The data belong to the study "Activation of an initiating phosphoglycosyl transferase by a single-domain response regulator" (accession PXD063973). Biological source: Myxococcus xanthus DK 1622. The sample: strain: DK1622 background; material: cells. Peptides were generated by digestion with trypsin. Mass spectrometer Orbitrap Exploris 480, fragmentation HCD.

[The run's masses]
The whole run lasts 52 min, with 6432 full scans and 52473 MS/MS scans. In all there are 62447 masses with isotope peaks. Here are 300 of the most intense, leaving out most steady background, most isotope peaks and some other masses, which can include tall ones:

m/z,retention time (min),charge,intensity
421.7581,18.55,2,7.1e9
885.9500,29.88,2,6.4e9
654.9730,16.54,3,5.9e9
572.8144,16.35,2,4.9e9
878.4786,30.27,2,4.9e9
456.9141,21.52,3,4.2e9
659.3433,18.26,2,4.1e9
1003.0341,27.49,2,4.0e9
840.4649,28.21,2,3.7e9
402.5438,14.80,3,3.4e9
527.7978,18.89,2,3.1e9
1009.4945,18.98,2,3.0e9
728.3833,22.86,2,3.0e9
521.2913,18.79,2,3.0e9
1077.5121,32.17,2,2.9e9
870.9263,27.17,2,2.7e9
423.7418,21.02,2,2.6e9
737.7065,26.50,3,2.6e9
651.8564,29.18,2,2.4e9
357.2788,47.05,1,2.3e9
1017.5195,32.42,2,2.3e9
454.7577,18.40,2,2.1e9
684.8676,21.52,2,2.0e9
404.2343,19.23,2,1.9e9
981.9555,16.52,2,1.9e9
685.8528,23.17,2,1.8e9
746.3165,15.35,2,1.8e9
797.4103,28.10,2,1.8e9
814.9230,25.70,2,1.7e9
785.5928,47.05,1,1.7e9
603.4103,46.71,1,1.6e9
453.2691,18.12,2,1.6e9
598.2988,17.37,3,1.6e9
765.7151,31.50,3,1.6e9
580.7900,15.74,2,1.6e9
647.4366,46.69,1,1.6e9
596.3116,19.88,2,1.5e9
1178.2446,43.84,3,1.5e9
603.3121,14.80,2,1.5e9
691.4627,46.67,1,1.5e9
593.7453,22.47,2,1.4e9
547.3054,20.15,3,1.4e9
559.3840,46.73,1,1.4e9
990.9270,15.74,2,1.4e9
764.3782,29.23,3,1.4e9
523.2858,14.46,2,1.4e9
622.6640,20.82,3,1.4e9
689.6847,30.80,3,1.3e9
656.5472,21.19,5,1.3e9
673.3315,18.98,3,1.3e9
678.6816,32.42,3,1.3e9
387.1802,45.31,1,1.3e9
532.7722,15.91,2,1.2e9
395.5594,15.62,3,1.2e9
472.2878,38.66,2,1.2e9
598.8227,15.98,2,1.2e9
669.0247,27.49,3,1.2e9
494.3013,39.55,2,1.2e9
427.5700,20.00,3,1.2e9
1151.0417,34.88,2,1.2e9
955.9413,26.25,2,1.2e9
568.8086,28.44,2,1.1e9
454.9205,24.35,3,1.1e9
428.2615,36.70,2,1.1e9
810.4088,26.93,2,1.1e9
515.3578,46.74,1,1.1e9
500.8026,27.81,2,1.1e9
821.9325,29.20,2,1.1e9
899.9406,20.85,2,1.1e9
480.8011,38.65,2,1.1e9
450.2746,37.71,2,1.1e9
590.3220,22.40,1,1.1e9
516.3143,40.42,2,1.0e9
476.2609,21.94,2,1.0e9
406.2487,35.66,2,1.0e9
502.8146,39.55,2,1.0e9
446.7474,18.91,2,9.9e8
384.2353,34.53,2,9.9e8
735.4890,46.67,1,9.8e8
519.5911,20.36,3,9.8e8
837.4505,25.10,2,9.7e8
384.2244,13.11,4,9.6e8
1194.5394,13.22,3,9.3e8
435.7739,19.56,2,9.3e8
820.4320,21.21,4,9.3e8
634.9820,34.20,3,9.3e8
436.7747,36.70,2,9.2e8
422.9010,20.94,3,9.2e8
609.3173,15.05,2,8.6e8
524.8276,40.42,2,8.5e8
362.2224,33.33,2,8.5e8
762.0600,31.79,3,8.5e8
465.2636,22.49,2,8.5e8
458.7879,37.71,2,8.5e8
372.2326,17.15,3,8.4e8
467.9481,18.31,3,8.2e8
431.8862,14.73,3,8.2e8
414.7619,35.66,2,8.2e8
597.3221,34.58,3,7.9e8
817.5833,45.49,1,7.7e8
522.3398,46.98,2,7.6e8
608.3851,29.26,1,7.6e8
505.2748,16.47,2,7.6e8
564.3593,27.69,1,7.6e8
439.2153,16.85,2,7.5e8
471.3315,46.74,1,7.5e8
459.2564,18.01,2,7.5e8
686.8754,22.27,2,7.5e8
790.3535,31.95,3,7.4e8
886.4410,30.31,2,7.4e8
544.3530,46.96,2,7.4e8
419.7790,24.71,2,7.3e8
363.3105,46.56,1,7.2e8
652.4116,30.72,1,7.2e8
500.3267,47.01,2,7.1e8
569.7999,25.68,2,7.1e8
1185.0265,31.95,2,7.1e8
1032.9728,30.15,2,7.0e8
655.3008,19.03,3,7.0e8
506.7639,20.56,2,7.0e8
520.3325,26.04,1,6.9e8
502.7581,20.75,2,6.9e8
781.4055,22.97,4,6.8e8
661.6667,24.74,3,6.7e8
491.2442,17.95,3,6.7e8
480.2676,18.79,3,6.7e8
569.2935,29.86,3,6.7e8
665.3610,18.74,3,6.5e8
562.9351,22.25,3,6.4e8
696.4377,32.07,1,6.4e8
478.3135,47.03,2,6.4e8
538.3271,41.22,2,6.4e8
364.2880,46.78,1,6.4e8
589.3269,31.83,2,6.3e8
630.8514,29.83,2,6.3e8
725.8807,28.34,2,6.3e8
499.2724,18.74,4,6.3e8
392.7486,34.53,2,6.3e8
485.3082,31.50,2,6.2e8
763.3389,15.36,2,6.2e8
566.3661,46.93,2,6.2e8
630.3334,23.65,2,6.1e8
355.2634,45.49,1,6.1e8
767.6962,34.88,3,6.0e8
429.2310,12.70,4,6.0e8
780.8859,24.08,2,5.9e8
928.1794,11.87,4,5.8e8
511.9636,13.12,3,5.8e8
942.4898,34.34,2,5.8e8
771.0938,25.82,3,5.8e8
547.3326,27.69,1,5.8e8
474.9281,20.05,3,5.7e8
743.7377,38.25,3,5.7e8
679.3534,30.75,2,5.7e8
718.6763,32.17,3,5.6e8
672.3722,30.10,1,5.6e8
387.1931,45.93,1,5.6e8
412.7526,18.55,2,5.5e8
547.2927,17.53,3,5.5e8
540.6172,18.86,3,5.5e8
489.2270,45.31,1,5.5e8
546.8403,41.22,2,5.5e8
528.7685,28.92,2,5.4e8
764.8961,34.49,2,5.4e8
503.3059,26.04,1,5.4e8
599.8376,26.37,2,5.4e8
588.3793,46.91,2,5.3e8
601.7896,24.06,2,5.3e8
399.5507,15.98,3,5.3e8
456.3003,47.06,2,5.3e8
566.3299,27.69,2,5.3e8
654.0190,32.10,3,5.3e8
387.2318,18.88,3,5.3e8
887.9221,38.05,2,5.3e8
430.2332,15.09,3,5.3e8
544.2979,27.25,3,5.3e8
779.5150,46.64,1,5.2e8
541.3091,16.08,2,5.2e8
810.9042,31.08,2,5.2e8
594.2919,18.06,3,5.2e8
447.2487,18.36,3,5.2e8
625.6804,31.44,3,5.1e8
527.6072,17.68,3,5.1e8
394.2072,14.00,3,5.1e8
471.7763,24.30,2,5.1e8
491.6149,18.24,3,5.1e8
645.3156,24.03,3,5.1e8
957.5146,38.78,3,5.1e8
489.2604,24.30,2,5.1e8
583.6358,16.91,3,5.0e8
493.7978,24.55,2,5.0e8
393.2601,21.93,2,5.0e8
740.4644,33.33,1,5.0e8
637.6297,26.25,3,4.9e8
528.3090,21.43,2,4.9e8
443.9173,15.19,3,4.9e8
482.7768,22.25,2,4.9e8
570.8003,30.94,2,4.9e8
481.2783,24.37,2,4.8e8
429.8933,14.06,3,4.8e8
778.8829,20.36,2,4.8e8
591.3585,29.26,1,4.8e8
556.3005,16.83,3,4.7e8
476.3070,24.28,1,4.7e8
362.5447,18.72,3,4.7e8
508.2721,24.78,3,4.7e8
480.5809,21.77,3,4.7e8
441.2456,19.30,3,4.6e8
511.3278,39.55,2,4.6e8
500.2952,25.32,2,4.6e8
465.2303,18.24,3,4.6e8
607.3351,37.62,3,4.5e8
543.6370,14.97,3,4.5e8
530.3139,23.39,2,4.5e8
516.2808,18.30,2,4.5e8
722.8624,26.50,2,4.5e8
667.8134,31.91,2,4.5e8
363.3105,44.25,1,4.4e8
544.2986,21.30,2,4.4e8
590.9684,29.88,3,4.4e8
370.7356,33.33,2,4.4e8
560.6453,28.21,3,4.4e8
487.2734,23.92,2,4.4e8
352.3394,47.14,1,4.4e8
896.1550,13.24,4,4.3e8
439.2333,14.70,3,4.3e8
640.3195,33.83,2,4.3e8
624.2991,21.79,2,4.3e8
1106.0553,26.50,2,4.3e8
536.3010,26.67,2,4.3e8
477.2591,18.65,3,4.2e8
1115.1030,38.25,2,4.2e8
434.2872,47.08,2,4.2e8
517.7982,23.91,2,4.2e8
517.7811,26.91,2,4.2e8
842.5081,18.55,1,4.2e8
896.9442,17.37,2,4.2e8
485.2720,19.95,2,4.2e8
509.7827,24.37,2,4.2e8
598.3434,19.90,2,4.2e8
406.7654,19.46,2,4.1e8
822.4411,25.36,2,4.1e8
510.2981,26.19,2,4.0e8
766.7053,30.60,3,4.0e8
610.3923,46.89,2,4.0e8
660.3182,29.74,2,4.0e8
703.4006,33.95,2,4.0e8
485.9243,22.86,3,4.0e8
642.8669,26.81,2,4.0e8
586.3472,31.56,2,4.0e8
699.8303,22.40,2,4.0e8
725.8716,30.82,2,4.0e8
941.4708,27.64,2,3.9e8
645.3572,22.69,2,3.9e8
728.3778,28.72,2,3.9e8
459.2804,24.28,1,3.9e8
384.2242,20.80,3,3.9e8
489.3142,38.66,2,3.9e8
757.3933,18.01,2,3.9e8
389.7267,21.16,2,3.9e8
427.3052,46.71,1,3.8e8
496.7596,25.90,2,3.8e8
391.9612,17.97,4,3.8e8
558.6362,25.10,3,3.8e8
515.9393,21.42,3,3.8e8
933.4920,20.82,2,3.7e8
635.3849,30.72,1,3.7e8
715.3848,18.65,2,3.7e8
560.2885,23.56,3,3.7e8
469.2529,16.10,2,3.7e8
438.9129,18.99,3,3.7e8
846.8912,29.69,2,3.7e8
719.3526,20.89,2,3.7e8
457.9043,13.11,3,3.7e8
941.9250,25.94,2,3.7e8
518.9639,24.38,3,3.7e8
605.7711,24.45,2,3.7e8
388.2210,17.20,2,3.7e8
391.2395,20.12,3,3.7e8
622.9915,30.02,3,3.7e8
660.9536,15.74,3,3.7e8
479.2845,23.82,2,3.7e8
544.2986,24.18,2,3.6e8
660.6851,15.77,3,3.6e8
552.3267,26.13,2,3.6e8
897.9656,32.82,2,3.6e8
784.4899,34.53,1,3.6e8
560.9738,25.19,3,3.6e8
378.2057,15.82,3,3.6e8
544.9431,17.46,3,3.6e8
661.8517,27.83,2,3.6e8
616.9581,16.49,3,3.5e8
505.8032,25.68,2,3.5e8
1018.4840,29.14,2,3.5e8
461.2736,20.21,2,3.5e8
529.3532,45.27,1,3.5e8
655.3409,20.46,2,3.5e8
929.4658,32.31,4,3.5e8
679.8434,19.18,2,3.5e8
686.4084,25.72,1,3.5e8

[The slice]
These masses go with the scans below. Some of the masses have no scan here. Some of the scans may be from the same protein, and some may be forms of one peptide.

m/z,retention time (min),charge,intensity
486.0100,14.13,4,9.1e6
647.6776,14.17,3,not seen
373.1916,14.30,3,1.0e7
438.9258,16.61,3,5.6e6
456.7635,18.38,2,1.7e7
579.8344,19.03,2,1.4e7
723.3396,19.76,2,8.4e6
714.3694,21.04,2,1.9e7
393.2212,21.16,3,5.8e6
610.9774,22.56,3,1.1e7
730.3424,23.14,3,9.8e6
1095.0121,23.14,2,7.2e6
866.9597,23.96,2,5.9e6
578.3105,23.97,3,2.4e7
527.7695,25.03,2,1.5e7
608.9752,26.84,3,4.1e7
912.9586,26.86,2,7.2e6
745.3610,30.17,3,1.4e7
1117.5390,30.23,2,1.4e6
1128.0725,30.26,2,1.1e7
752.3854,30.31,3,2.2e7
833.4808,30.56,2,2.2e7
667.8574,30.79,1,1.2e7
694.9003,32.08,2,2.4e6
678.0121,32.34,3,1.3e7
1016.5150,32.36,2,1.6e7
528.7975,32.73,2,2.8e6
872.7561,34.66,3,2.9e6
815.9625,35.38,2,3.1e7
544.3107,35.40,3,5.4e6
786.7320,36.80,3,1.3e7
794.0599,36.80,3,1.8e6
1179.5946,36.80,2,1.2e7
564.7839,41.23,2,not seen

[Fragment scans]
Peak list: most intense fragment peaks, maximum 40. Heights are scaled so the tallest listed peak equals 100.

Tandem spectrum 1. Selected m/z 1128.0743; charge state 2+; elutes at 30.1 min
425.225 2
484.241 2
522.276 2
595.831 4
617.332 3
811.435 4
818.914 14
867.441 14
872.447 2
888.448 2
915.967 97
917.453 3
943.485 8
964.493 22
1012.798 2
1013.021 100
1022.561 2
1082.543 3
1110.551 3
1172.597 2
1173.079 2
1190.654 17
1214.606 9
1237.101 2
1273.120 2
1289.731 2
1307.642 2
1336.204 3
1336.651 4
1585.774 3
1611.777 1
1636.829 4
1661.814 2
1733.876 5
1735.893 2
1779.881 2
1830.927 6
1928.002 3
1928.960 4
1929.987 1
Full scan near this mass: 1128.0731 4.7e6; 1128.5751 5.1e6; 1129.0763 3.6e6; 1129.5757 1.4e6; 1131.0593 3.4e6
Interpretation: MVPPPPPPLDGVDAPVESVDAR
Certainty: 90%
Could also be: none in contention
Protein: Response regulator/GGDEF domain protein (MXAN_5340, Q1D1I3)
Fragment annotation:
- y8, 872.447
- y9, 943.485
- y12, 1214.606
- y16, 1636.829
- y16++, 818.914
- y17, 1733.876
- y17++, 867.441
- y18, 1830.927
- y18++, 915.967
- y19++, 964.493
- y20++, 1013.021
- b4, 425.225
- b5, 522.276
- internal-PPPPLD, 617.332

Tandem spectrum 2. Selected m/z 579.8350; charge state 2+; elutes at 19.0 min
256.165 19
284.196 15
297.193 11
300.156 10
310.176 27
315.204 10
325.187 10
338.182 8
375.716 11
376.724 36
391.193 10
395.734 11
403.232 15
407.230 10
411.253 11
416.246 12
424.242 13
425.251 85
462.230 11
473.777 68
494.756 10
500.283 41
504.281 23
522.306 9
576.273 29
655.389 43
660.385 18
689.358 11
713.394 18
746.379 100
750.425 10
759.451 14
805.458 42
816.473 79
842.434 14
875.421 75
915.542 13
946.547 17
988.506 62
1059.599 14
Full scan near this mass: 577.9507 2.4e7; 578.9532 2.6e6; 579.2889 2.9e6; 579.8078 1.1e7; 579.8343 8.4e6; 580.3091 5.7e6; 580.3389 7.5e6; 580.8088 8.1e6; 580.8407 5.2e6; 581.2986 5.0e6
Interpretation: VGSVGVRPPPPP
Certainty: 99%
Could also be: none in contention
Protein: Response regulator/GGDEF domain protein (MXAN_5340, Q1D1I3)
Fragment annotation:
- y3, 310.176
- y4, 407.230
- y5, 504.281
- y6, 660.385
- y7, 759.451
- y8, 816.473
- y9, 915.542
- y11, 1059.599
- b7, 655.389
- b8++, 376.724
- b9++, 425.251
- b10, 946.547
- b10++, 473.777
- b11++, 522.306
- b4-H2O, 325.187
- b9-H2O++, 416.246
- internal-VGV, 256.165

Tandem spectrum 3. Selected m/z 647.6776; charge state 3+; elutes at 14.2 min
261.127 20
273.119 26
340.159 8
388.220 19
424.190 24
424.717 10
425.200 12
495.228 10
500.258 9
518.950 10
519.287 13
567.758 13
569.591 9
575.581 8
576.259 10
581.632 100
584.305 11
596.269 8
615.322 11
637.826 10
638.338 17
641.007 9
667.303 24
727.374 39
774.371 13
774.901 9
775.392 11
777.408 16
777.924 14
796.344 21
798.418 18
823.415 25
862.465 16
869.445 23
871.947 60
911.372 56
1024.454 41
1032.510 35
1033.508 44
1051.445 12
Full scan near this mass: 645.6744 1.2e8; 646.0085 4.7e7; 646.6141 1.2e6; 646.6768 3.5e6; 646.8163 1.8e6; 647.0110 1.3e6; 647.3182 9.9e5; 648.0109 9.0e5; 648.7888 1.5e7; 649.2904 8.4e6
Interpretation: VVPPPREAEAPLSEGHGAK
Certainty: 90%
Could also be: none in contention
Protein: Response regulator/GGDEF domain protein (MXAN_5340, Q1D1I3)
Fragment annotation:
- y8, 798.418
- y15++, 774.901
- y16++, 823.415
- y17++, 871.947
- y17+++, 581.632
- b7++, 388.220
- y7-H2O, 667.303
Likely also present: M(ox)IYAAPNQPGSK (2+, m/z 646.82): b2 261.127, b3 424.190, b4 495.228, y7 727.374, y9 869.445, y10 1032.510

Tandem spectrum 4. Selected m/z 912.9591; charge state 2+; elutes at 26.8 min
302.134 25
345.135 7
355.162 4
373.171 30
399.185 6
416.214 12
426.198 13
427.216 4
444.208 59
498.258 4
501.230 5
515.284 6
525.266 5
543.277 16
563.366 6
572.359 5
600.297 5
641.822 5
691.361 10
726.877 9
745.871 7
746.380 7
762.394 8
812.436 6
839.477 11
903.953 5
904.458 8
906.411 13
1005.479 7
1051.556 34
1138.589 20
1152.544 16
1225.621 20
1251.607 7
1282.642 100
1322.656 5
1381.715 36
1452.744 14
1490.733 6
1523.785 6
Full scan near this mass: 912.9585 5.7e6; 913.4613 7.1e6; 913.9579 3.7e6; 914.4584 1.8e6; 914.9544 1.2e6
Interpretation: SDVAAVGSSPDFEFLKR
Certainty: 99%
Could also be: none in contention
Protein: Response regulator/GGDEF domain protein (MXAN_5340, Q1D1I3)
Fragment annotation:
- y4, 563.366
- y6, 839.477
- y8, 1051.556
- y9, 1138.589
- y10, 1225.621
- y11, 1282.642
- y11++, 641.822
- y12, 1381.715
- y12++, 691.361
- y13, 1452.744
- y13++, 726.877
- y14, 1523.785
- y14++, 762.394
- b3, 302.134
- b4, 373.171
- b5, 444.208
- b6, 543.277
- b7, 600.297
- b4-H2O, 355.162
- b5-H2O, 426.198
- b6-H2O, 525.266
- a5, 416.214
- a6, 515.284
- precursor-H2O++, 903.953
- precursor-H2O++ iso1, 904.458

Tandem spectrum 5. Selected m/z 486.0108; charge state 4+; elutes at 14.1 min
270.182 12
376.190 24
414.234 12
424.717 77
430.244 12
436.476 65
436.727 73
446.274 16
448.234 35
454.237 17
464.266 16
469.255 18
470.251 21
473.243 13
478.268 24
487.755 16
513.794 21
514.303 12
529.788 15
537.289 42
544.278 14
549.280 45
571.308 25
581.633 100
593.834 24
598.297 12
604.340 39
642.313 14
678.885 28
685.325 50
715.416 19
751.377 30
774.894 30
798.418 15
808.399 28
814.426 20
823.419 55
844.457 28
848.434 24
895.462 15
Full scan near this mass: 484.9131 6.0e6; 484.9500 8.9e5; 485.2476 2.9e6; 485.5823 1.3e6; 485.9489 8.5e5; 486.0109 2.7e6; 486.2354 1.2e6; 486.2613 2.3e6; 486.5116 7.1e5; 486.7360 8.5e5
The same neutral mass as scan 3, at another charge and at about the same time. Shared peaks include scan 3's y8, y15++, y16++ and y17+++.
Interpretation: VVPPPREAEAPLSEGHGAK
Certainty: 90%
Could also be: none in contention
Protein: Response regulator/GGDEF domain protein (MXAN_5340, Q1D1I3)
Fragment annotation:
- y5, 469.255
- y6, 598.297
- y7, 685.325
- y8, 798.418
- y9, 895.462
- y9++, 448.234
- y15++, 774.894
- y16++, 823.419
- y16+++, 549.280
- y17+++, 581.633
- y17++++, 436.476
- y16-H2O++, 814.426
- y17++++ iso1, 436.727
Likely also present: YGM(ox)GTAISR (2+, m/z 486.23): y4 446.274, y6 604.340, y7 751.377, y8 808.399

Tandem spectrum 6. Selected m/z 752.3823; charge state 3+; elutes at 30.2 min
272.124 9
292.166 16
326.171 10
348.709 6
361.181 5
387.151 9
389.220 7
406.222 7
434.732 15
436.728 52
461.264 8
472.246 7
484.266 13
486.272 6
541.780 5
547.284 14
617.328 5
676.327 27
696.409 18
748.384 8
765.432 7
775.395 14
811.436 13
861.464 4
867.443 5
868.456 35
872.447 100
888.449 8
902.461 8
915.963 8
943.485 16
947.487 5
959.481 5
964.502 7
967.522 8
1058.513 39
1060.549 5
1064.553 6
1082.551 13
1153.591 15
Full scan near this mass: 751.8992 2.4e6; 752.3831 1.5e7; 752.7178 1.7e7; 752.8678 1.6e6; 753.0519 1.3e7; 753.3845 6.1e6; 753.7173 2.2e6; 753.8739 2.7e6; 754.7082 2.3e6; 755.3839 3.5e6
Same neutral mass as scan 1, at another charge and at about the same time. Recurring here: that scan's y8, y9, y17++ and y18++.
Interpretation: MVPPPPPPLDGVDAPVESVDAR
Certainty: 90%
Could also be: none in contention
Protein: Response regulator/GGDEF domain protein (MXAN_5340, Q1D1I3)
Fragment annotation:
- y3, 361.181
- y5, 547.284
- y6, 676.327
- y7, 775.395
- y8, 872.447
- y8++, 436.728
- y9, 943.485
- y9++, 472.246
- y10, 1058.513
- y17++, 867.443
- y18++, 915.963
- internal-DGV, 272.124
- internal-PPP, 292.166
- internal-PLD, 326.171
- internal-DGVD, 387.151
- internal-PPPP, 389.220
- internal-PPPPP, 486.272
- internal-PPPPLD, 617.328

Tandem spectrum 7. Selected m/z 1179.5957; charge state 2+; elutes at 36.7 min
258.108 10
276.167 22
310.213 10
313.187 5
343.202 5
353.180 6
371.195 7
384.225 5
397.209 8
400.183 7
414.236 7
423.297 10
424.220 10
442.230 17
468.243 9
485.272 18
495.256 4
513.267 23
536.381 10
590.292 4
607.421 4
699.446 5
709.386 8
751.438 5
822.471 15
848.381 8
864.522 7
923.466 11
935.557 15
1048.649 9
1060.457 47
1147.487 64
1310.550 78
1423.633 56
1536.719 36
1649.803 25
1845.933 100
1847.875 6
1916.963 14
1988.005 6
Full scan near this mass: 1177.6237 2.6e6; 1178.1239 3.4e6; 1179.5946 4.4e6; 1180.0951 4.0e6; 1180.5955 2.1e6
Interpretation: AEGLAAPVLLLYSPDEEQADTR
Certainty: 99%
Could also be: none in contention
Protein: Response regulator/GGDEF domain protein (MXAN_5340, Q1D1I3)
Fragment annotation:
- y2, 276.167
- y5, 590.292
- y7, 848.381
- y9, 1060.457
- y10, 1147.487
- y11, 1310.550
- y12, 1423.633
- y13, 1536.719
- y14, 1649.803
- y16, 1845.933
- y16++, 923.466
- y17, 1916.963
- y18, 1988.005
- b3, 258.108
- b4, 371.195
- b5, 442.230
- b6, 513.267
- b8, 709.386
- b9, 822.471
- b10, 935.557
- b11, 1048.649
- b4-H2O, 353.180
- b5-H2O, 424.220
- b6-H2O, 495.256
- a5, 414.236
- a6, 485.272
- internal-PVL, 310.213
- internal-GLAA, 313.187
- internal-PVLL, 423.297
- internal-PVLLL, 536.381
- internal-PVLLLY, 699.446

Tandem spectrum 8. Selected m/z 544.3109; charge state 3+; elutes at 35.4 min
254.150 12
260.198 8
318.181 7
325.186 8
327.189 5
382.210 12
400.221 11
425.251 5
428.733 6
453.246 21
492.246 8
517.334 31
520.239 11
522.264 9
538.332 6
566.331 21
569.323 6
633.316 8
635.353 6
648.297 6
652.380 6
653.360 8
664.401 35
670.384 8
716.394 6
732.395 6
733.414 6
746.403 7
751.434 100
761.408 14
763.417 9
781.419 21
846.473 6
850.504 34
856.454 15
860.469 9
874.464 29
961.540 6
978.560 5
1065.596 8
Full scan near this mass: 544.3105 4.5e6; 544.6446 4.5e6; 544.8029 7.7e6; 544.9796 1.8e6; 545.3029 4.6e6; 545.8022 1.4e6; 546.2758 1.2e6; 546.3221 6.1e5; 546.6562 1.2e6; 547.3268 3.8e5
Interpretation: GPVAGALSQVSFGSLLK
Certainty: 99%
Could also be: none in contention
Protein: Response regulator/GGDEF domain protein (MXAN_5340, Q1D1I3)
Fragment annotation:
- y2, 260.198
- y5, 517.334
- y6, 664.401
- y7, 751.434
- y8, 850.504
- y9, 978.560
- y10, 1065.596
- b3, 254.150
- b4, 325.186
- b5, 382.210
- b6, 453.246
- b7, 566.331
- b8, 653.360
- b9, 781.419
- y9-NH3, 961.540
- b8-H2O, 635.353
- b9-H2O, 763.417
- a6, 425.251
- a7, 538.332
- internal-ALSQ, 400.221

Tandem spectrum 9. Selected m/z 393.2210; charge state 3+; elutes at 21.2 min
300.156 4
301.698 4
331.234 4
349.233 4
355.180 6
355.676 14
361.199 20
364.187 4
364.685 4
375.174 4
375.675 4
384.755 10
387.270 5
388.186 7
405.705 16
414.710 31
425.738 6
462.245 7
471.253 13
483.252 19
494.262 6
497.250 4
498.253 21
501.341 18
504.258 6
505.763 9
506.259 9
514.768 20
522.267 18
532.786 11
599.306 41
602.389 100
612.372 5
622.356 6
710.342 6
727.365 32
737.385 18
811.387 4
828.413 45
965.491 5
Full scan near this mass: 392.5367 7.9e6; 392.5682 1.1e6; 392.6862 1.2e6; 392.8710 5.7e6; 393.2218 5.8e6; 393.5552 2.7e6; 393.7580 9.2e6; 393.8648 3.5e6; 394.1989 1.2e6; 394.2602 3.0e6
Interpretation: LVDIDKFAEK
Certainty: 90%
Could also be: none in contention
Protein: Response regulator/GGDEF domain protein (MXAN_5340, Q1D1I3)
Fragment annotation:
- y4, 494.262
- y5, 622.356
- y6, 737.385
- y7++, 425.738
- y8, 965.491
- y8++, 483.252
- y9++, 532.786

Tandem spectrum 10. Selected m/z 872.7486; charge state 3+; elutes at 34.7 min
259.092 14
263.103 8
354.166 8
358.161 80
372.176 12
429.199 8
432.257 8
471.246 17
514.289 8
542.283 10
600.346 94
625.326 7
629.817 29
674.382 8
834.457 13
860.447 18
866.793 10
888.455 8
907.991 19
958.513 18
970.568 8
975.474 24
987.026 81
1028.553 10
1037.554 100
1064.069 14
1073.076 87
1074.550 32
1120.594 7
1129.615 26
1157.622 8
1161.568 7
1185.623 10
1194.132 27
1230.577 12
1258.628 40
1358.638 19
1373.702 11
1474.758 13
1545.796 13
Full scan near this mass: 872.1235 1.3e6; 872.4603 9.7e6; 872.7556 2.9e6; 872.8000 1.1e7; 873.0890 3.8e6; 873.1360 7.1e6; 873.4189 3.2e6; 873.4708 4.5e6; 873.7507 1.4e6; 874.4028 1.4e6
Interpretation: DFDNLEVHFLQPSVDGEELTVGR
Certainty: 90%
Could also be: none in contention
Protein: FHA domain protein (MXAN_3988, Q1D5A5)
Fragment annotation:
- y4, 432.257
- y6, 674.382
- y8, 860.447
- y9, 975.474
- y10, 1074.550
- y11, 1161.568
- y12, 1258.628
- y12++, 629.817
- b2, 263.103
- b10, 1230.577
- b11, 1358.638
- internal-EEL-H2O, 354.166
- internal-EEL, 372.176
- internal-GEEL, 429.199

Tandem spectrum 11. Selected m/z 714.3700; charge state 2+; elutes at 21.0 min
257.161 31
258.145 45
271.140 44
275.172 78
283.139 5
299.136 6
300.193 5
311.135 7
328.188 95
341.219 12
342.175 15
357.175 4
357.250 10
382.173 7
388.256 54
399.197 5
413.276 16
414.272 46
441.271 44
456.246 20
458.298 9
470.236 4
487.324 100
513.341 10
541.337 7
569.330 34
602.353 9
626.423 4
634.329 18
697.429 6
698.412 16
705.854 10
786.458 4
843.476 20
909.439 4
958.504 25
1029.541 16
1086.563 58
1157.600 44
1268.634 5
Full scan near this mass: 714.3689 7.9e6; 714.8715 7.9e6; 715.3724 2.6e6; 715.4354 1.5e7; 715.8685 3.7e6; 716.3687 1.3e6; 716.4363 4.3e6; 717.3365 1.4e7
Interpretation: AAQAGADGC(cam)LVGPLK
Certainty: 99%
Could also be: none in contention
Protein: Response regulator/GGDEF domain protein (MXAN_5340, Q1D1I3)
Fragment annotation:
- y3, 357.250
- y4, 414.272
- y5, 513.341
- y6, 626.423
- y7, 786.458
- y8, 843.476
- y9, 958.504
- y10, 1029.541
- y11, 1086.563
- y12, 1157.600
- b3, 271.140
- b4, 342.175
- b5, 399.197
- b6, 470.236
- y13-NH3, 1268.634
- y13-H2O++, 634.329
- b5-NH3, 382.173
- precursor-NH3++, 705.854

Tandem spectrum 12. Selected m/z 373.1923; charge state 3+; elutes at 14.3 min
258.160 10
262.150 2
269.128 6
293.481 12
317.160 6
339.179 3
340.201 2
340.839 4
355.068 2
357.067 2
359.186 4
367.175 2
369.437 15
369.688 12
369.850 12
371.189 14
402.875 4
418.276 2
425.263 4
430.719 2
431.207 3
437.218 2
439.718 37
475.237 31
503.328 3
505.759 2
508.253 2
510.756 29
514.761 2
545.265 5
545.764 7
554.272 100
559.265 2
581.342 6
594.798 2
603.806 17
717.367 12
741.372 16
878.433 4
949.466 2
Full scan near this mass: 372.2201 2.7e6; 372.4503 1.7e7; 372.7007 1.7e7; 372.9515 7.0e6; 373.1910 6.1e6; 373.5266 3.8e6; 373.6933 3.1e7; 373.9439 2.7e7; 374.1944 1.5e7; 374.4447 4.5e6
Interpretation: AETVYEHLR
Certainty: 85%
Could also be: something unlisted (15%)
Protein: FHA domain protein (MXAN_3988, Q1D5A5)
Fragment annotation:
- y3, 425.263
- y5, 717.367
- y5++, 359.186
- y8-H2O++, 514.761

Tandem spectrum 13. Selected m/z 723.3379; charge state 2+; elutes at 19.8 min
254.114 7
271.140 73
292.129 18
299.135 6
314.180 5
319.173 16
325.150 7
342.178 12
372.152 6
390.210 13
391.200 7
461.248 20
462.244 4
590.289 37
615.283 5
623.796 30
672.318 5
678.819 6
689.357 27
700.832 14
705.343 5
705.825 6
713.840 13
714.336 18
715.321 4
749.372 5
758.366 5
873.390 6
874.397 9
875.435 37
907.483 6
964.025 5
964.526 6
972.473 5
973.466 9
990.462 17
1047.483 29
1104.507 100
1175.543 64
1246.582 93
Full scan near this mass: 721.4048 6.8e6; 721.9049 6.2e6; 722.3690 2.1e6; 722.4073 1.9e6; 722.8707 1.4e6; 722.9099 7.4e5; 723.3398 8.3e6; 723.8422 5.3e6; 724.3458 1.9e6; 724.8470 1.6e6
Interpretation: AQAAGGDWVEAASGR
Certainty: 90%
Could also be: none in contention
Protein: Response regulator/GGDEF domain protein (MXAN_5340, Q1D1I3)
Fragment annotation:
- y3, 319.173
- y4, 390.210
- y5, 461.248
- y6, 590.289
- y7, 689.357
- y8, 875.435
- y9, 990.462
- y10, 1047.483
- y11, 1104.507
- y12, 1175.543
- y13, 1246.582
- y13++, 623.796
- b3, 271.140
- b4, 342.178
- y13-NH3++, 615.283
- y14-H2O++, 678.819
- b3-NH3, 254.114
- b4-NH3, 325.150
- a4, 314.180
- precursor-H2O++, 714.336

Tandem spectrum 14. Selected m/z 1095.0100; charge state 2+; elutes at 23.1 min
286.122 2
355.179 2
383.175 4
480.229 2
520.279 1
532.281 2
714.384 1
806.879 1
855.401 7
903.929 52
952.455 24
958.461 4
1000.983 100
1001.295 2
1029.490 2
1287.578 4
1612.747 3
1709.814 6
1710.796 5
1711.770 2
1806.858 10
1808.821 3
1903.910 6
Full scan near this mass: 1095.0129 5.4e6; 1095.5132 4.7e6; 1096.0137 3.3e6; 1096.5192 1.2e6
Interpretation: GMPPPPPLDEEAPEAESAQAR
Certainty: 90%
Could also be: none in contention
Protein: Response regulator/GGDEF domain protein (MXAN_5340, Q1D1I3)
Fragment annotation:
- y5, 532.281
- y9, 958.461
- y10, 1029.490
- y12, 1287.578
- y15, 1612.747
- y15++, 806.879
- y16, 1709.814
- y16++, 855.401
- y17, 1806.858
- y17++, 903.929
- y18, 1903.910
- y18++, 952.455
- y19++, 1000.983
- b3, 286.122
- b4, 383.175
- b5, 480.229
- a4, 355.179
- internal-PPPLD, 520.279

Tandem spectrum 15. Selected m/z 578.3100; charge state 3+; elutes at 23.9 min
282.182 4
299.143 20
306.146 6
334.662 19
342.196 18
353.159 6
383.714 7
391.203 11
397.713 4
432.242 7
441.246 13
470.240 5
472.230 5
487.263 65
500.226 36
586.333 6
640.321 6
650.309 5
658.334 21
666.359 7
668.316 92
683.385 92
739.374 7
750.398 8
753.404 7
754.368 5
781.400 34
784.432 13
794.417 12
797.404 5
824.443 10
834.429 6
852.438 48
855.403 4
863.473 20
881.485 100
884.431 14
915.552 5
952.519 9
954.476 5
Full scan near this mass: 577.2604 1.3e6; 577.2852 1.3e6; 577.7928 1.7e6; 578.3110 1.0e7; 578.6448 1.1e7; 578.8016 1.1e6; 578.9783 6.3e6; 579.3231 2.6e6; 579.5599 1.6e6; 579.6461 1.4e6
Interpretation: HSGAFPALAPTPVPGASR
Certainty: 99%
Could also be: none in contention
Protein: Response regulator/GGDEF domain protein (MXAN_5340, Q1D1I3)
Fragment annotation:
- y5, 487.263
- y6, 586.333
- y7, 683.385
- y7++, 342.196
- y8, 784.432
- y9, 881.485
- y9++, 441.246
- y10, 952.519
- b4, 353.159
- b5, 500.226
- b6++, 299.143
- b7, 668.316
- b7++, 334.662
- b8, 781.400
- b8++, 391.203
- b9, 852.438
- y5-NH3, 470.240
- y7-NH3, 666.359
- y8-H2O++, 383.714
- y9-H2O, 863.473
- y9-H2O++, 432.242
- b7-H2O, 650.309
- b9-H2O, 834.429
- a5, 472.230
- a7, 640.321
- a8, 753.404
- a9, 824.443
- internal-PAL, 282.182

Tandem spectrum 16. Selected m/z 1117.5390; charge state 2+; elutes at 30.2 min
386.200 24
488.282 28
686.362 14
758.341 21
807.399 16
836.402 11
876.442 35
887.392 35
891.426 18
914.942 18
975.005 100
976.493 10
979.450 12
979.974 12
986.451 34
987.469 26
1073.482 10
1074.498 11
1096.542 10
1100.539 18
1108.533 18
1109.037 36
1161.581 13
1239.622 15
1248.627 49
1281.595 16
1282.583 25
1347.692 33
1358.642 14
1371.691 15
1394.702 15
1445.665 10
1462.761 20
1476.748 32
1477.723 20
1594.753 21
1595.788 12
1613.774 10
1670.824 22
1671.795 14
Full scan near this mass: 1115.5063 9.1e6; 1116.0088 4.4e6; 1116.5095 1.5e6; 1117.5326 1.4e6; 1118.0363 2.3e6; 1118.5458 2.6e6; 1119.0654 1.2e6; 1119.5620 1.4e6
Interpretation: YLESAGHEVSWVSSVDEALR
Certainty: 99%
Could also be: none in contention
Protein: Response regulator/GGDEF domain protein (MXAN_5340, Q1D1I3)
Fragment annotation:
- y4, 488.282
- y8, 876.442
- y10, 1161.581
- y11, 1248.627
- y12, 1347.692
- y13, 1476.748
- y14, 1613.774
- y14++, 807.399
- y15, 1670.824
- y17++, 914.942
- y18++, 979.450
- b7, 758.341
- b8, 887.392
- b9, 986.451
- b10, 1073.482
- b12, 1358.642
- b13, 1445.665
- y14-H2O, 1595.788
- precursor-H2O++, 1108.533
- precursor-NH3++, 1109.037

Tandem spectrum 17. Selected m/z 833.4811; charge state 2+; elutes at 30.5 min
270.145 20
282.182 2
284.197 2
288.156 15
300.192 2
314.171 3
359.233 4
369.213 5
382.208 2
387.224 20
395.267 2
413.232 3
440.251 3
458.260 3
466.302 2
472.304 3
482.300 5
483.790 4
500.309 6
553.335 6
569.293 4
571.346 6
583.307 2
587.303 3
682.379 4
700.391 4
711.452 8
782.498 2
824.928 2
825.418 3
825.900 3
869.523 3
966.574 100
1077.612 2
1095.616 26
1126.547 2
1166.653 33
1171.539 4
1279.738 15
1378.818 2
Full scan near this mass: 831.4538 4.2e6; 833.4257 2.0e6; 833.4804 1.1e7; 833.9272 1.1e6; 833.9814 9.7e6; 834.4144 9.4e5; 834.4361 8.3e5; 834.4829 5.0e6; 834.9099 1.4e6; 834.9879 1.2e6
Interpretation: SSIVLAEPSAPVAGVLR
Certainty: 99%
Could also be: none in contention
Protein: Response regulator/GGDEF domain protein (MXAN_5340, Q1D1I3)
Fragment annotation:
- y7, 711.452
- y9, 869.523
- y10, 966.574
- y10++, 483.790
- y11, 1095.616
- y12, 1166.653
- y13, 1279.738
- y14, 1378.818
- b3, 288.156
- b4, 387.224
- b5, 500.309
- b6, 571.346
- b7, 700.391
- y11-H2O, 1077.612
- b3-H2O, 270.145
- b4-H2O, 369.213
- b5-H2O, 482.300
- b6-H2O, 553.335
- b7-H2O, 682.379
- internal-SIV-H2O, 282.182
- internal-VLA, 284.197
- internal-SIV, 300.192
- internal-LAE, 314.171

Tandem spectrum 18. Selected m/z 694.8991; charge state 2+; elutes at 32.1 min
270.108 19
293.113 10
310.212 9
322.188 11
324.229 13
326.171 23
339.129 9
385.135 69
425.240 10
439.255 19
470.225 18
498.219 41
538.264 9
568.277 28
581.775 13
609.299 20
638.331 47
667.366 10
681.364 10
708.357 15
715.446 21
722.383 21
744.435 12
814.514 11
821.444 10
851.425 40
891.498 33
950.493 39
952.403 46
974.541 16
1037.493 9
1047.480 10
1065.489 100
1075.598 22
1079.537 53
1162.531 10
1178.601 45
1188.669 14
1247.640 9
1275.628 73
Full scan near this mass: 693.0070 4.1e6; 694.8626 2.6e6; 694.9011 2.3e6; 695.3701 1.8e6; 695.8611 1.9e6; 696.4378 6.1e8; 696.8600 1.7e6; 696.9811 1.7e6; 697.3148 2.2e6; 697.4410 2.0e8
Interpretation: TVLTC(cam)VSLLVQR
Certainty: 90%
Could also be: none in contention
Protein: Response regulator/GGDEF domain protein (MXAN_5340, Q1D1I3)
Fragment annotation:
- y6, 715.446
- y7, 814.514
- y8, 974.541
- y9, 1075.598
- y10, 1188.669

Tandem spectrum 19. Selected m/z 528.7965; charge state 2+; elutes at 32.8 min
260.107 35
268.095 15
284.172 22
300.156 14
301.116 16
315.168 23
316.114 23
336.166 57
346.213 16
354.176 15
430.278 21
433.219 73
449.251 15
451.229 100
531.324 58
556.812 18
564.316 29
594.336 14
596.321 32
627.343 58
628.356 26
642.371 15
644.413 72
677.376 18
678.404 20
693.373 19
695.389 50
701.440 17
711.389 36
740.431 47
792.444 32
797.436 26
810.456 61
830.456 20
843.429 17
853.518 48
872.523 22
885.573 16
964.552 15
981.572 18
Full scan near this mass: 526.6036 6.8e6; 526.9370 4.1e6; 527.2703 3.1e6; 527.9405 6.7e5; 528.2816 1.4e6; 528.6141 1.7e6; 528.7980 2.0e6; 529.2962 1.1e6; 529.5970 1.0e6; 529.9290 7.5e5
Interpretation: FVVFLPHTP
Certainty: 99%
Could also be: none in contention
Protein: Response regulator/GGDEF domain protein (MXAN_5340, Q1D1I3)
Fragment annotation:
- y3, 354.176
- y4, 451.229
- y5, 564.316
- y6, 711.389
- y7, 810.456
- b3, 346.213
- y3-H2O, 336.166
- y4-H2O, 433.219
- y6-H2O, 693.373
- y7-H2O, 792.444
- internal-LPHT, 449.251

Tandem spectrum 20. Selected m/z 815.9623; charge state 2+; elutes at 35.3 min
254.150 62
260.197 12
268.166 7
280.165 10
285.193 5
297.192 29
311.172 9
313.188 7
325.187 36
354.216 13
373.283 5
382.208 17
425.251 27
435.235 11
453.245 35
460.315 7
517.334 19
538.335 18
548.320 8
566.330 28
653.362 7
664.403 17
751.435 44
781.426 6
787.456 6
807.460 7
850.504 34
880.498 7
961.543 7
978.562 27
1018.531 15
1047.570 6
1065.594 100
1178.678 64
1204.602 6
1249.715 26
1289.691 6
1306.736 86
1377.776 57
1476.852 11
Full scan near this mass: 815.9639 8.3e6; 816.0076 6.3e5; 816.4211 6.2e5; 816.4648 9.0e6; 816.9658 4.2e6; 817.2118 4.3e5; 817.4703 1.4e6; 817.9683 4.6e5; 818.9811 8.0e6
Same neutral mass as scan 8, in a different charge state and at about the same time. Shared peaks include that scan's b9, y2, y5, y6, y7, y8, y9 and y10.
Interpretation: GPVAGALSQVSFGSLLK
Certainty: 99%
Could also be: none in contention
Protein: Response regulator/GGDEF domain protein (MXAN_5340, Q1D1I3)
Fragment annotation:
- y2, 260.197
- y3, 373.283
- y4, 460.315
- y5, 517.334
- y6, 664.403
- y7, 751.435
- y8, 850.504
- y9, 978.562
- y10, 1065.594
- y11, 1178.678
- y12, 1249.715
- y13, 1306.736
- y14, 1377.776
- y15, 1476.852
- y16++, 787.456
- b3, 254.150
- b4, 325.187
- b5, 382.208
- b6, 453.245
- b7, 566.330
- b8, 653.362
- b9, 781.426
- y9-NH3, 961.543
- b6-H2O, 435.235
- b7-H2O, 548.320
- a4, 297.192
- a5, 354.216
- a6, 425.251
- a7, 538.335
- internal-PVA, 268.166
- internal-AGAL, 313.188

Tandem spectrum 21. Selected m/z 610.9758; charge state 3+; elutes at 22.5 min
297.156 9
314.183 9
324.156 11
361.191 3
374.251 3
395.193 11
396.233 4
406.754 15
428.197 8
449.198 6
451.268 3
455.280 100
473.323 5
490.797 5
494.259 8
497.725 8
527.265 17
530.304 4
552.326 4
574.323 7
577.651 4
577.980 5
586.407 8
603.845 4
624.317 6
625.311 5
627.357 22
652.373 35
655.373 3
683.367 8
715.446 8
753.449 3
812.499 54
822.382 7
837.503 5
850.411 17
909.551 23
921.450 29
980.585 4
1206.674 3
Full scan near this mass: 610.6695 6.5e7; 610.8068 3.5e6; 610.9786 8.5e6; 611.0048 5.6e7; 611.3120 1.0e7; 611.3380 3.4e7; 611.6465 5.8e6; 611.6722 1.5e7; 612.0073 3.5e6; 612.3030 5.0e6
Interpretation: FDGASHAGGPPPLPGALGGR
Certainty: 60%
Could also be: something unlisted (40%)
Protein: Response regulator/GGDEF domain protein (MXAN_5340, Q1D1I3), if the peptide is right
Fragment annotation:
- y6, 530.304
- y7, 627.357
- y7++, 314.183
- y9, 837.503
- b10++, 449.198
- b11++, 497.725

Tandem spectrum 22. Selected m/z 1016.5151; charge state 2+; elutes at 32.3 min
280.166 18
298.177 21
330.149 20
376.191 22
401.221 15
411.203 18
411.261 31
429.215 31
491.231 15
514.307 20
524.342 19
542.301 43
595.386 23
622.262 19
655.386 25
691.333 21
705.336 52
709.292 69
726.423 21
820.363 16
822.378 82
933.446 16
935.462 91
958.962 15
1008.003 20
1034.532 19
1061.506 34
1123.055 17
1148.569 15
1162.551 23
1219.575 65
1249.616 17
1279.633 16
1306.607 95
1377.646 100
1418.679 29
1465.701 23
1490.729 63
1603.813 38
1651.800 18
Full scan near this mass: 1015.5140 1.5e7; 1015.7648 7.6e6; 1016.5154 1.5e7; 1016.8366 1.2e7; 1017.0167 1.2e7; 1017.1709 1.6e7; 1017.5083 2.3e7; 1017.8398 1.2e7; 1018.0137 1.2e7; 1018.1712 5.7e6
Interpretation: MPTVLLASGTGALDGEALC(cam)R
Certainty: 99%
Could also be: none in contention
Protein: Response regulator/GGDEF domain protein (MXAN_5340, Q1D1I3)
Fragment annotation:
- y6, 705.336
- y7, 820.363
- y8, 933.446
- y10, 1061.506
- y11, 1162.551
- y12, 1219.575
- y13, 1306.607
- y14, 1377.646
- y15, 1490.729
- y16, 1603.813
- b3, 330.149
- b4, 429.215
- b5, 542.301
- b6, 655.386
- b7, 726.423
- b4-H2O, 411.203
- a4, 401.221
- a5, 514.307
- precursor-NH3++, 1008.003
- internal-PTV-H2O, 280.166
- internal-PTV, 298.177
- internal-PTVL, 411.261
- internal-PTVLL, 524.342
- internal-PTVLLA, 595.386

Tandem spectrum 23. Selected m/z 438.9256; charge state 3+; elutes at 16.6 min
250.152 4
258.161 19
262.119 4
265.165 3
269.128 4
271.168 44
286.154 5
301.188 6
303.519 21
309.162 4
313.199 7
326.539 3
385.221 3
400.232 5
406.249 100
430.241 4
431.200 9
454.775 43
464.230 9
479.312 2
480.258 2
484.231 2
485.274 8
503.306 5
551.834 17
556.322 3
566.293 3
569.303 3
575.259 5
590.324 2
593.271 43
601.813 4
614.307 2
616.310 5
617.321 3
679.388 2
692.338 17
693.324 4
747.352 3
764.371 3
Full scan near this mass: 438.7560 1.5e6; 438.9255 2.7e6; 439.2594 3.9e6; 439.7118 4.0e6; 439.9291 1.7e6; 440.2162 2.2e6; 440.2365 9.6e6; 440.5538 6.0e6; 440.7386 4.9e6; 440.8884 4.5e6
Relative to scan 2, the neutral mass is about 156.10 Da heavier. Moved by the same mass, divided by the ion's charge: scan 2's b8++ to 454.775 (b9++ here), b9++ to 503.306 (b10++ here), b10++ to 551.834 (b11++ here).
Interpretation: RVGSVGVRPPPPP
Certainty: 98%
Could also be: none in contention
Protein: Response regulator/GGDEF domain protein (MXAN_5340, Q1D1I3)
Fragment annotation:
- b3, 313.199
- b4, 400.232
- b5++, 250.152
- b6, 556.322
- b8++, 406.249
- b9++, 454.775
- b10++, 503.306
- b11++, 551.834

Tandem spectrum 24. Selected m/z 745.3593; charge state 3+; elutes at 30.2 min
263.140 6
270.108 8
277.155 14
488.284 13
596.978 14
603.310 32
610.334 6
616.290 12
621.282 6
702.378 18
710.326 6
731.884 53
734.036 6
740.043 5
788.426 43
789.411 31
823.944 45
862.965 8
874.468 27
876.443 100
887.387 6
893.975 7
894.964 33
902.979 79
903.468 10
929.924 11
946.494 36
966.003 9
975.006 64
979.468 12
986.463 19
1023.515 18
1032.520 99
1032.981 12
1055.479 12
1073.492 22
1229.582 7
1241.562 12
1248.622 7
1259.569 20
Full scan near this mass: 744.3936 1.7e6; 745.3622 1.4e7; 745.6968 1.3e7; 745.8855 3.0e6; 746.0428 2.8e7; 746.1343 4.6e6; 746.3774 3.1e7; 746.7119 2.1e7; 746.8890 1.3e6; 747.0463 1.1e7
Same neutral mass as scan 16, at another charge and at about the same time. The peaks in common include scan 16's b8, b9, b10, y4, y8, y11 and y18++.
Interpretation: YLESAGHEVSWVSSVDEALR
Certainty: 99%
Could also be: none in contention
Protein: Response regulator/GGDEF domain protein (MXAN_5340, Q1D1I3)
Fragment annotation:
- y4, 488.284
- y5, 603.310
- y6, 702.378
- y7, 789.411
- y8, 876.443
- y11, 1248.622
- y18++, 979.468
- b2, 277.155
- b6, 621.282
- b8, 887.387
- b9, 986.463
- b10, 1073.492
- b11, 1259.569
- b10-H2O, 1055.479
- b11-H2O, 1241.562

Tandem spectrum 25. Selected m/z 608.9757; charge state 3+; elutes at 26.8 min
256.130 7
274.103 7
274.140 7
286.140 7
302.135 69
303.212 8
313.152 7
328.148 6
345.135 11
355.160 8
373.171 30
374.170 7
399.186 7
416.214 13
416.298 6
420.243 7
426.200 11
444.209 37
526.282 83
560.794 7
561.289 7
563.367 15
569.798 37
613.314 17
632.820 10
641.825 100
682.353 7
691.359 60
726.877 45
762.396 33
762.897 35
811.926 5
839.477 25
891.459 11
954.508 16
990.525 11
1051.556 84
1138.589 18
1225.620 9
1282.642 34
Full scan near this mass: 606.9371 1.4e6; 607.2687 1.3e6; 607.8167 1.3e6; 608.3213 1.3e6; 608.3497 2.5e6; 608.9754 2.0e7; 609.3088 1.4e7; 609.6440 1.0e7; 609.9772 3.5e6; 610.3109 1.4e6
Same neutral mass as scan 4, in a different charge state and at about the same time. The peaks in common include scan 4's y8, y9, y10, y11, y11++, y12++, y13++ and y14++.
Interpretation: SDVAAVGSSPDFEFLKR
Certainty: 99%
Could also be: none in contention
Protein: Response regulator/GGDEF domain protein (MXAN_5340, Q1D1I3)
Fragment annotation:
- y2, 303.212
- y3, 416.298
- y4, 563.367
- y6, 839.477
- y6++, 420.243
- y7, 954.508
- y8, 1051.556
- y8++, 526.282
- y9, 1138.589
- y9++, 569.798
- y10, 1225.620
- y10++, 613.314
- y11, 1282.642
- y11++, 641.825
- y12++, 691.359
- y13++, 726.877
- y14++, 762.396
- y15++, 811.926
- b3, 302.135
- b4, 373.171
- b5, 444.209
- y9-H2O++, 560.794
- y9-NH3++, 561.289
- y11-H2O++, 632.820
- y12-H2O++, 682.353
- b4-H2O, 355.160
- b5-H2O, 426.200
- a3, 274.140
- a5, 416.214
- internal-DVA, 286.140
- y14++ iso1, 762.897

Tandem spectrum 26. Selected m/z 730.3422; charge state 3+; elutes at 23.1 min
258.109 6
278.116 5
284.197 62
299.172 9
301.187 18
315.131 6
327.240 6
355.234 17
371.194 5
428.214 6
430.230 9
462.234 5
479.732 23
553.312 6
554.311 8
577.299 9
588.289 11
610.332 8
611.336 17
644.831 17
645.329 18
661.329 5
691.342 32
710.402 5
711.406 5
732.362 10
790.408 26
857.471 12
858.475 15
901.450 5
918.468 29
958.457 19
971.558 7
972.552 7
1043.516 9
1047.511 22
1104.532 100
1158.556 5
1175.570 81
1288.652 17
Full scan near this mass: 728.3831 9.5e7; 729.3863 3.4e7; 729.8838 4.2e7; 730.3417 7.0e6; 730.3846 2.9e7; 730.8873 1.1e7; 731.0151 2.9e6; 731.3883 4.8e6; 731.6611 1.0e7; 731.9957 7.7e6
Interpretation: GMPPPPPLDEEAPEAESAQAR
Certainty: 60%
Could also be: something unlisted (40%)
Protein: Response regulator/GGDEF domain protein (MXAN_5340, Q1D1I3), if the peptide is right
Fragment annotation:
- y6, 661.329
- y7, 732.362
- y9, 958.457
- y9++, 479.732

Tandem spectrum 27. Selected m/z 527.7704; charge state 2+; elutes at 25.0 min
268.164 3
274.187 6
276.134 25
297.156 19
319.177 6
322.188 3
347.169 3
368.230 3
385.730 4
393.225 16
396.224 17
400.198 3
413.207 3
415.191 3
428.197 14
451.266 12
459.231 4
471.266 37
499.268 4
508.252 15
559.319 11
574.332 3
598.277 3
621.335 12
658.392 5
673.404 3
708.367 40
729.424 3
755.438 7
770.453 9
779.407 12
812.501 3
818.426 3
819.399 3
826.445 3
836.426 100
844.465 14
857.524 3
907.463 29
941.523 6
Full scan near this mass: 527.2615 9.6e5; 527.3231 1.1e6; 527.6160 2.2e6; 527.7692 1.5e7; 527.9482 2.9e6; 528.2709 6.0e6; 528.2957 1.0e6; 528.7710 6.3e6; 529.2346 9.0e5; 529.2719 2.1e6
Interpretation: FAGASLDAFR
Certainty: 99%
Could also be: none in contention
Protein: FHA domain protein (MXAN_3988, Q1D5A5)
Fragment annotation:
- y2, 322.188
- y3, 393.225
- y4, 508.252
- y5, 621.335
- y6, 708.367
- y7, 779.407
- y8, 836.426
- y9, 907.463
- b3, 276.134
- b4, 347.169
- y8-NH3, 819.399
- a4, 319.177

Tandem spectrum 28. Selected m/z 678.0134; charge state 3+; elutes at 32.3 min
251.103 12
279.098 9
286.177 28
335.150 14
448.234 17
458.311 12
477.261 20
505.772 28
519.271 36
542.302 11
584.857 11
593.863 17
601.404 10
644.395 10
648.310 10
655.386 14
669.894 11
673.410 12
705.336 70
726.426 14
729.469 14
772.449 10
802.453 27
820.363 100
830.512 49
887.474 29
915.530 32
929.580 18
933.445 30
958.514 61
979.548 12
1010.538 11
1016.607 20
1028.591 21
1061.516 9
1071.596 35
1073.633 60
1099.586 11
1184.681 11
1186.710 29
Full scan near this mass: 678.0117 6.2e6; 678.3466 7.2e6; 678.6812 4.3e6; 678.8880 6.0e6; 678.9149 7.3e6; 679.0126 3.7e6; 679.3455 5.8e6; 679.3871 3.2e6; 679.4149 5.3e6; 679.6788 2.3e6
The same neutral mass as scan 22, in a different charge state and at about the same time. Shared peaks include that scan's b5, b6, b7, y6, y7, y8 and y10.
Interpretation: MPTVLLASGTGALDGEALC(cam)R
Certainty: 99%
Could also be: none in contention
Protein: Response regulator/GGDEF domain protein (MXAN_5340, Q1D1I3)
Fragment annotation:
- y2, 335.150
- y3, 448.234
- y4, 519.271
- y5, 648.310
- y6, 705.336
- y7, 820.363
- y8, 933.445
- y10, 1061.516
- b5, 542.302
- b6, 655.386
- b7, 726.426
- b12, 1099.586
- b11-H2O, 1010.538
Likely also present: TALLADQWALVR (2+, m/z 678.88): b3 286.177, y4 458.311, y6 772.449, y7 887.474, y8 958.514, y9 1071.596, y10 1184.681

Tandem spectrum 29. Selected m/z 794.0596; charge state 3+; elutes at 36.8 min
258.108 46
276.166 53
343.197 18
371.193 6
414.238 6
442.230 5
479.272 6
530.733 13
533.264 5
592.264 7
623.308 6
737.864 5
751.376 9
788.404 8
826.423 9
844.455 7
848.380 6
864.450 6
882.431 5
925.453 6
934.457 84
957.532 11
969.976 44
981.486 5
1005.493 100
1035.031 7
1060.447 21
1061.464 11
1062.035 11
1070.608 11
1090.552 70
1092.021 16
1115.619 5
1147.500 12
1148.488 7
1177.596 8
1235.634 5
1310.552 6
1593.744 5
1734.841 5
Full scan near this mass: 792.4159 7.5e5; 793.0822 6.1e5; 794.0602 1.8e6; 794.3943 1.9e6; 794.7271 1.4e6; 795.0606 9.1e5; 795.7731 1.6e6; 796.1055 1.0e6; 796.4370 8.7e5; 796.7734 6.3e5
Interpretation: no reliable match

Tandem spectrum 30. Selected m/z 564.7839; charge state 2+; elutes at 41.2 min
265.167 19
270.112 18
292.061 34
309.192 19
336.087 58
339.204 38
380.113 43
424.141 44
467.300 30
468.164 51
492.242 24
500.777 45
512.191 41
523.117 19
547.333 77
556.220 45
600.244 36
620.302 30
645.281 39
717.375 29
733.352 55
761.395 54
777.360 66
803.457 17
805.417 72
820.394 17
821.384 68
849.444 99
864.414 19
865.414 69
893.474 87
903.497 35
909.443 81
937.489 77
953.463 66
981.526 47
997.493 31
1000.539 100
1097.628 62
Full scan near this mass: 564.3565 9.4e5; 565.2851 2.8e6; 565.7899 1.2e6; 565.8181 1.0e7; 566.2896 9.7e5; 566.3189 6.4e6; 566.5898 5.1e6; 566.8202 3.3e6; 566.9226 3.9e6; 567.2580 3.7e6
Interpretation: no confident match

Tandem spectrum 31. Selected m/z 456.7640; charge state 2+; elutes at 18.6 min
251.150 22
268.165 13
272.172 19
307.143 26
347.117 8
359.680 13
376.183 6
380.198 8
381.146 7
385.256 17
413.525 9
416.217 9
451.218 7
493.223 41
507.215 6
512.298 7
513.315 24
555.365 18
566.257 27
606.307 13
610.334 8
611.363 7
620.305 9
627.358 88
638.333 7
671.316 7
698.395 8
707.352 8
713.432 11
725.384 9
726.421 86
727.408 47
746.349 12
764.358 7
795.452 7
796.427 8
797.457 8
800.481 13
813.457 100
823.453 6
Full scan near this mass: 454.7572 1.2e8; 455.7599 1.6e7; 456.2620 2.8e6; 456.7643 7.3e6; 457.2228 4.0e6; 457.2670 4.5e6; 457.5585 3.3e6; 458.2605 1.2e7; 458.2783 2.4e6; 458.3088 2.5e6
Interpretation: VSVNQLRP
Certainty: 90%
Could also be: none in contention
Protein: FHA domain protein (MXAN_3988, Q1D5A5)
Fragment annotation:
- y2, 272.172
- y3, 385.256
- y4, 513.315
- y5, 627.358
- y6, 726.421
- y7, 813.457
- b7, 797.457
- y5-NH3, 610.334
- y7-H2O, 795.452
- y7-NH3, 796.427
- b3-H2O, 268.165
- internal-NQLR, 512.298

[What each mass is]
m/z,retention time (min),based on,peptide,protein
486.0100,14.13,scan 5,VVPPPREAEAPLSEGHGAK,Response regulator/GGDEF domain protein (Q1D1I3)
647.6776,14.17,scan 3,VVPPPREAEAPLSEGHGAK,Response regulator/GGDEF domain protein (Q1D1I3)
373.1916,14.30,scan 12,AETVYEHLR,FHA domain protein (Q1D5A5)
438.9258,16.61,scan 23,RVGSVGVRPPPPP,Response regulator/GGDEF domain protein (Q1D1I3)
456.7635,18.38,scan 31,VSVNQLRP,FHA domain protein (Q1D5A5)
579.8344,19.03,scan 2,VGSVGVRPPPPP,Response regulator/GGDEF domain protein (Q1D1I3)
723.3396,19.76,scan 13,AQAAGGDWVEAASGR,Response regulator/GGDEF domain protein (Q1D1I3)
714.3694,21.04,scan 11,AAQAGADGC(cam)LVGPLK,Response regulator/GGDEF domain protein (Q1D1I3)
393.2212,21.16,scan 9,LVDIDKFAEK,Response regulator/GGDEF domain protein (Q1D1I3)
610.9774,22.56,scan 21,FDGASHAGGPPPLPGALGGR (uncertain),"Response regulator/GGDEF domain protein (Q1D1I3), if the peptide is right"
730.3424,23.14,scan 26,GMPPPPPLDEEAPEAESAQAR (uncertain),"Response regulator/GGDEF domain protein (Q1D1I3), if the peptide is right"
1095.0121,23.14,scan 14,GMPPPPPLDEEAPEAESAQAR,Response regulator/GGDEF domain protein (Q1D1I3)
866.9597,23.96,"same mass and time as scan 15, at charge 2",HSGAFPALAPTPVPGASR,Response regulator/GGDEF domain protein (Q1D1I3)
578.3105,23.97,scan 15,HSGAFPALAPTPVPGASR,Response regulator/GGDEF domain protein (Q1D1I3)
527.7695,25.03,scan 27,FAGASLDAFR,FHA domain protein (Q1D5A5)
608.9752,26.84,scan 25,SDVAAVGSSPDFEFLKR,Response regulator/GGDEF domain protein (Q1D1I3)
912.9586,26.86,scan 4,SDVAAVGSSPDFEFLKR,Response regulator/GGDEF domain protein (Q1D1I3)
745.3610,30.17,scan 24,YLESAGHEVSWVSSVDEALR,Response regulator/GGDEF domain protein (Q1D1I3)
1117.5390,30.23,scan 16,YLESAGHEVSWVSSVDEALR,Response regulator/GGDEF domain protein (Q1D1I3)
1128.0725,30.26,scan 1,MVPPPPPPLDGVDAPVESVDAR,Response regulator/GGDEF domain protein (Q1D1I3)
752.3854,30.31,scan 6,MVPPPPPPLDGVDAPVESVDAR,Response regulator/GGDEF domain protein (Q1D1I3)
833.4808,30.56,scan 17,SSIVLAEPSAPVAGVLR,Response regulator/GGDEF domain protein (Q1D1I3)
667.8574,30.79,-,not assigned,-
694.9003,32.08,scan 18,TVLTC(cam)VSLLVQR,Response regulator/GGDEF domain protein (Q1D1I3)
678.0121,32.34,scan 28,MPTVLLASGTGALDGEALC(cam)R,Response regulator/GGDEF domain protein (Q1D1I3)
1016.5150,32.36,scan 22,MPTVLLASGTGALDGEALC(cam)R,Response regulator/GGDEF domain protein (Q1D1I3)
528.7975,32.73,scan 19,FVVFLPHTP,Response regulator/GGDEF domain protein (Q1D1I3)
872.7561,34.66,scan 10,DFDNLEVHFLQPSVDGEELTVGR,FHA domain protein (Q1D5A5)
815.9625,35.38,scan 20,GPVAGALSQVSFGSLLK,Response regulator/GGDEF domain protein (Q1D1I3)
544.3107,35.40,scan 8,GPVAGALSQVSFGSLLK,Response regulator/GGDEF domain protein (Q1D1I3)
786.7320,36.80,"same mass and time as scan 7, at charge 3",AEGLAAPVLLLYSPDEEQADTR,Response regulator/GGDEF domain protein (Q1D1I3)
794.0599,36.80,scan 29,not assigned,-
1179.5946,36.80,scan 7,AEGLAAPVLLLYSPDEEQADTR,Response regulator/GGDEF domain protein (Q1D1I3)
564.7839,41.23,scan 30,not assigned,-

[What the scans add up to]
- Scans 1, 2, 3, 4, 5, 6, 7, 8, 9, 11, 13, 14, 15, 16, 17, 18, 19, 20, 22, 23, 24, 25 and 28: 17 peptides of Response regulator/GGDEF domain protein (MXAN_5340, Q1D1I3). These scans cover residues 2-18, 20-39, 45-64, 68-104, 107-118, 124-136, 157-218, 351-368, 372-388, 408-417, 455-463, 503-519 and 528-542 of its 546 residues. Scans 21 and 26 may belong here too.
- Scans 10, 12, 27 and 31: 4 peptides of FHA domain protein (MXAN_3988, Q1D5A5). These scans cover residues 6-23, 69-91 and 164-172 of its 180 residues.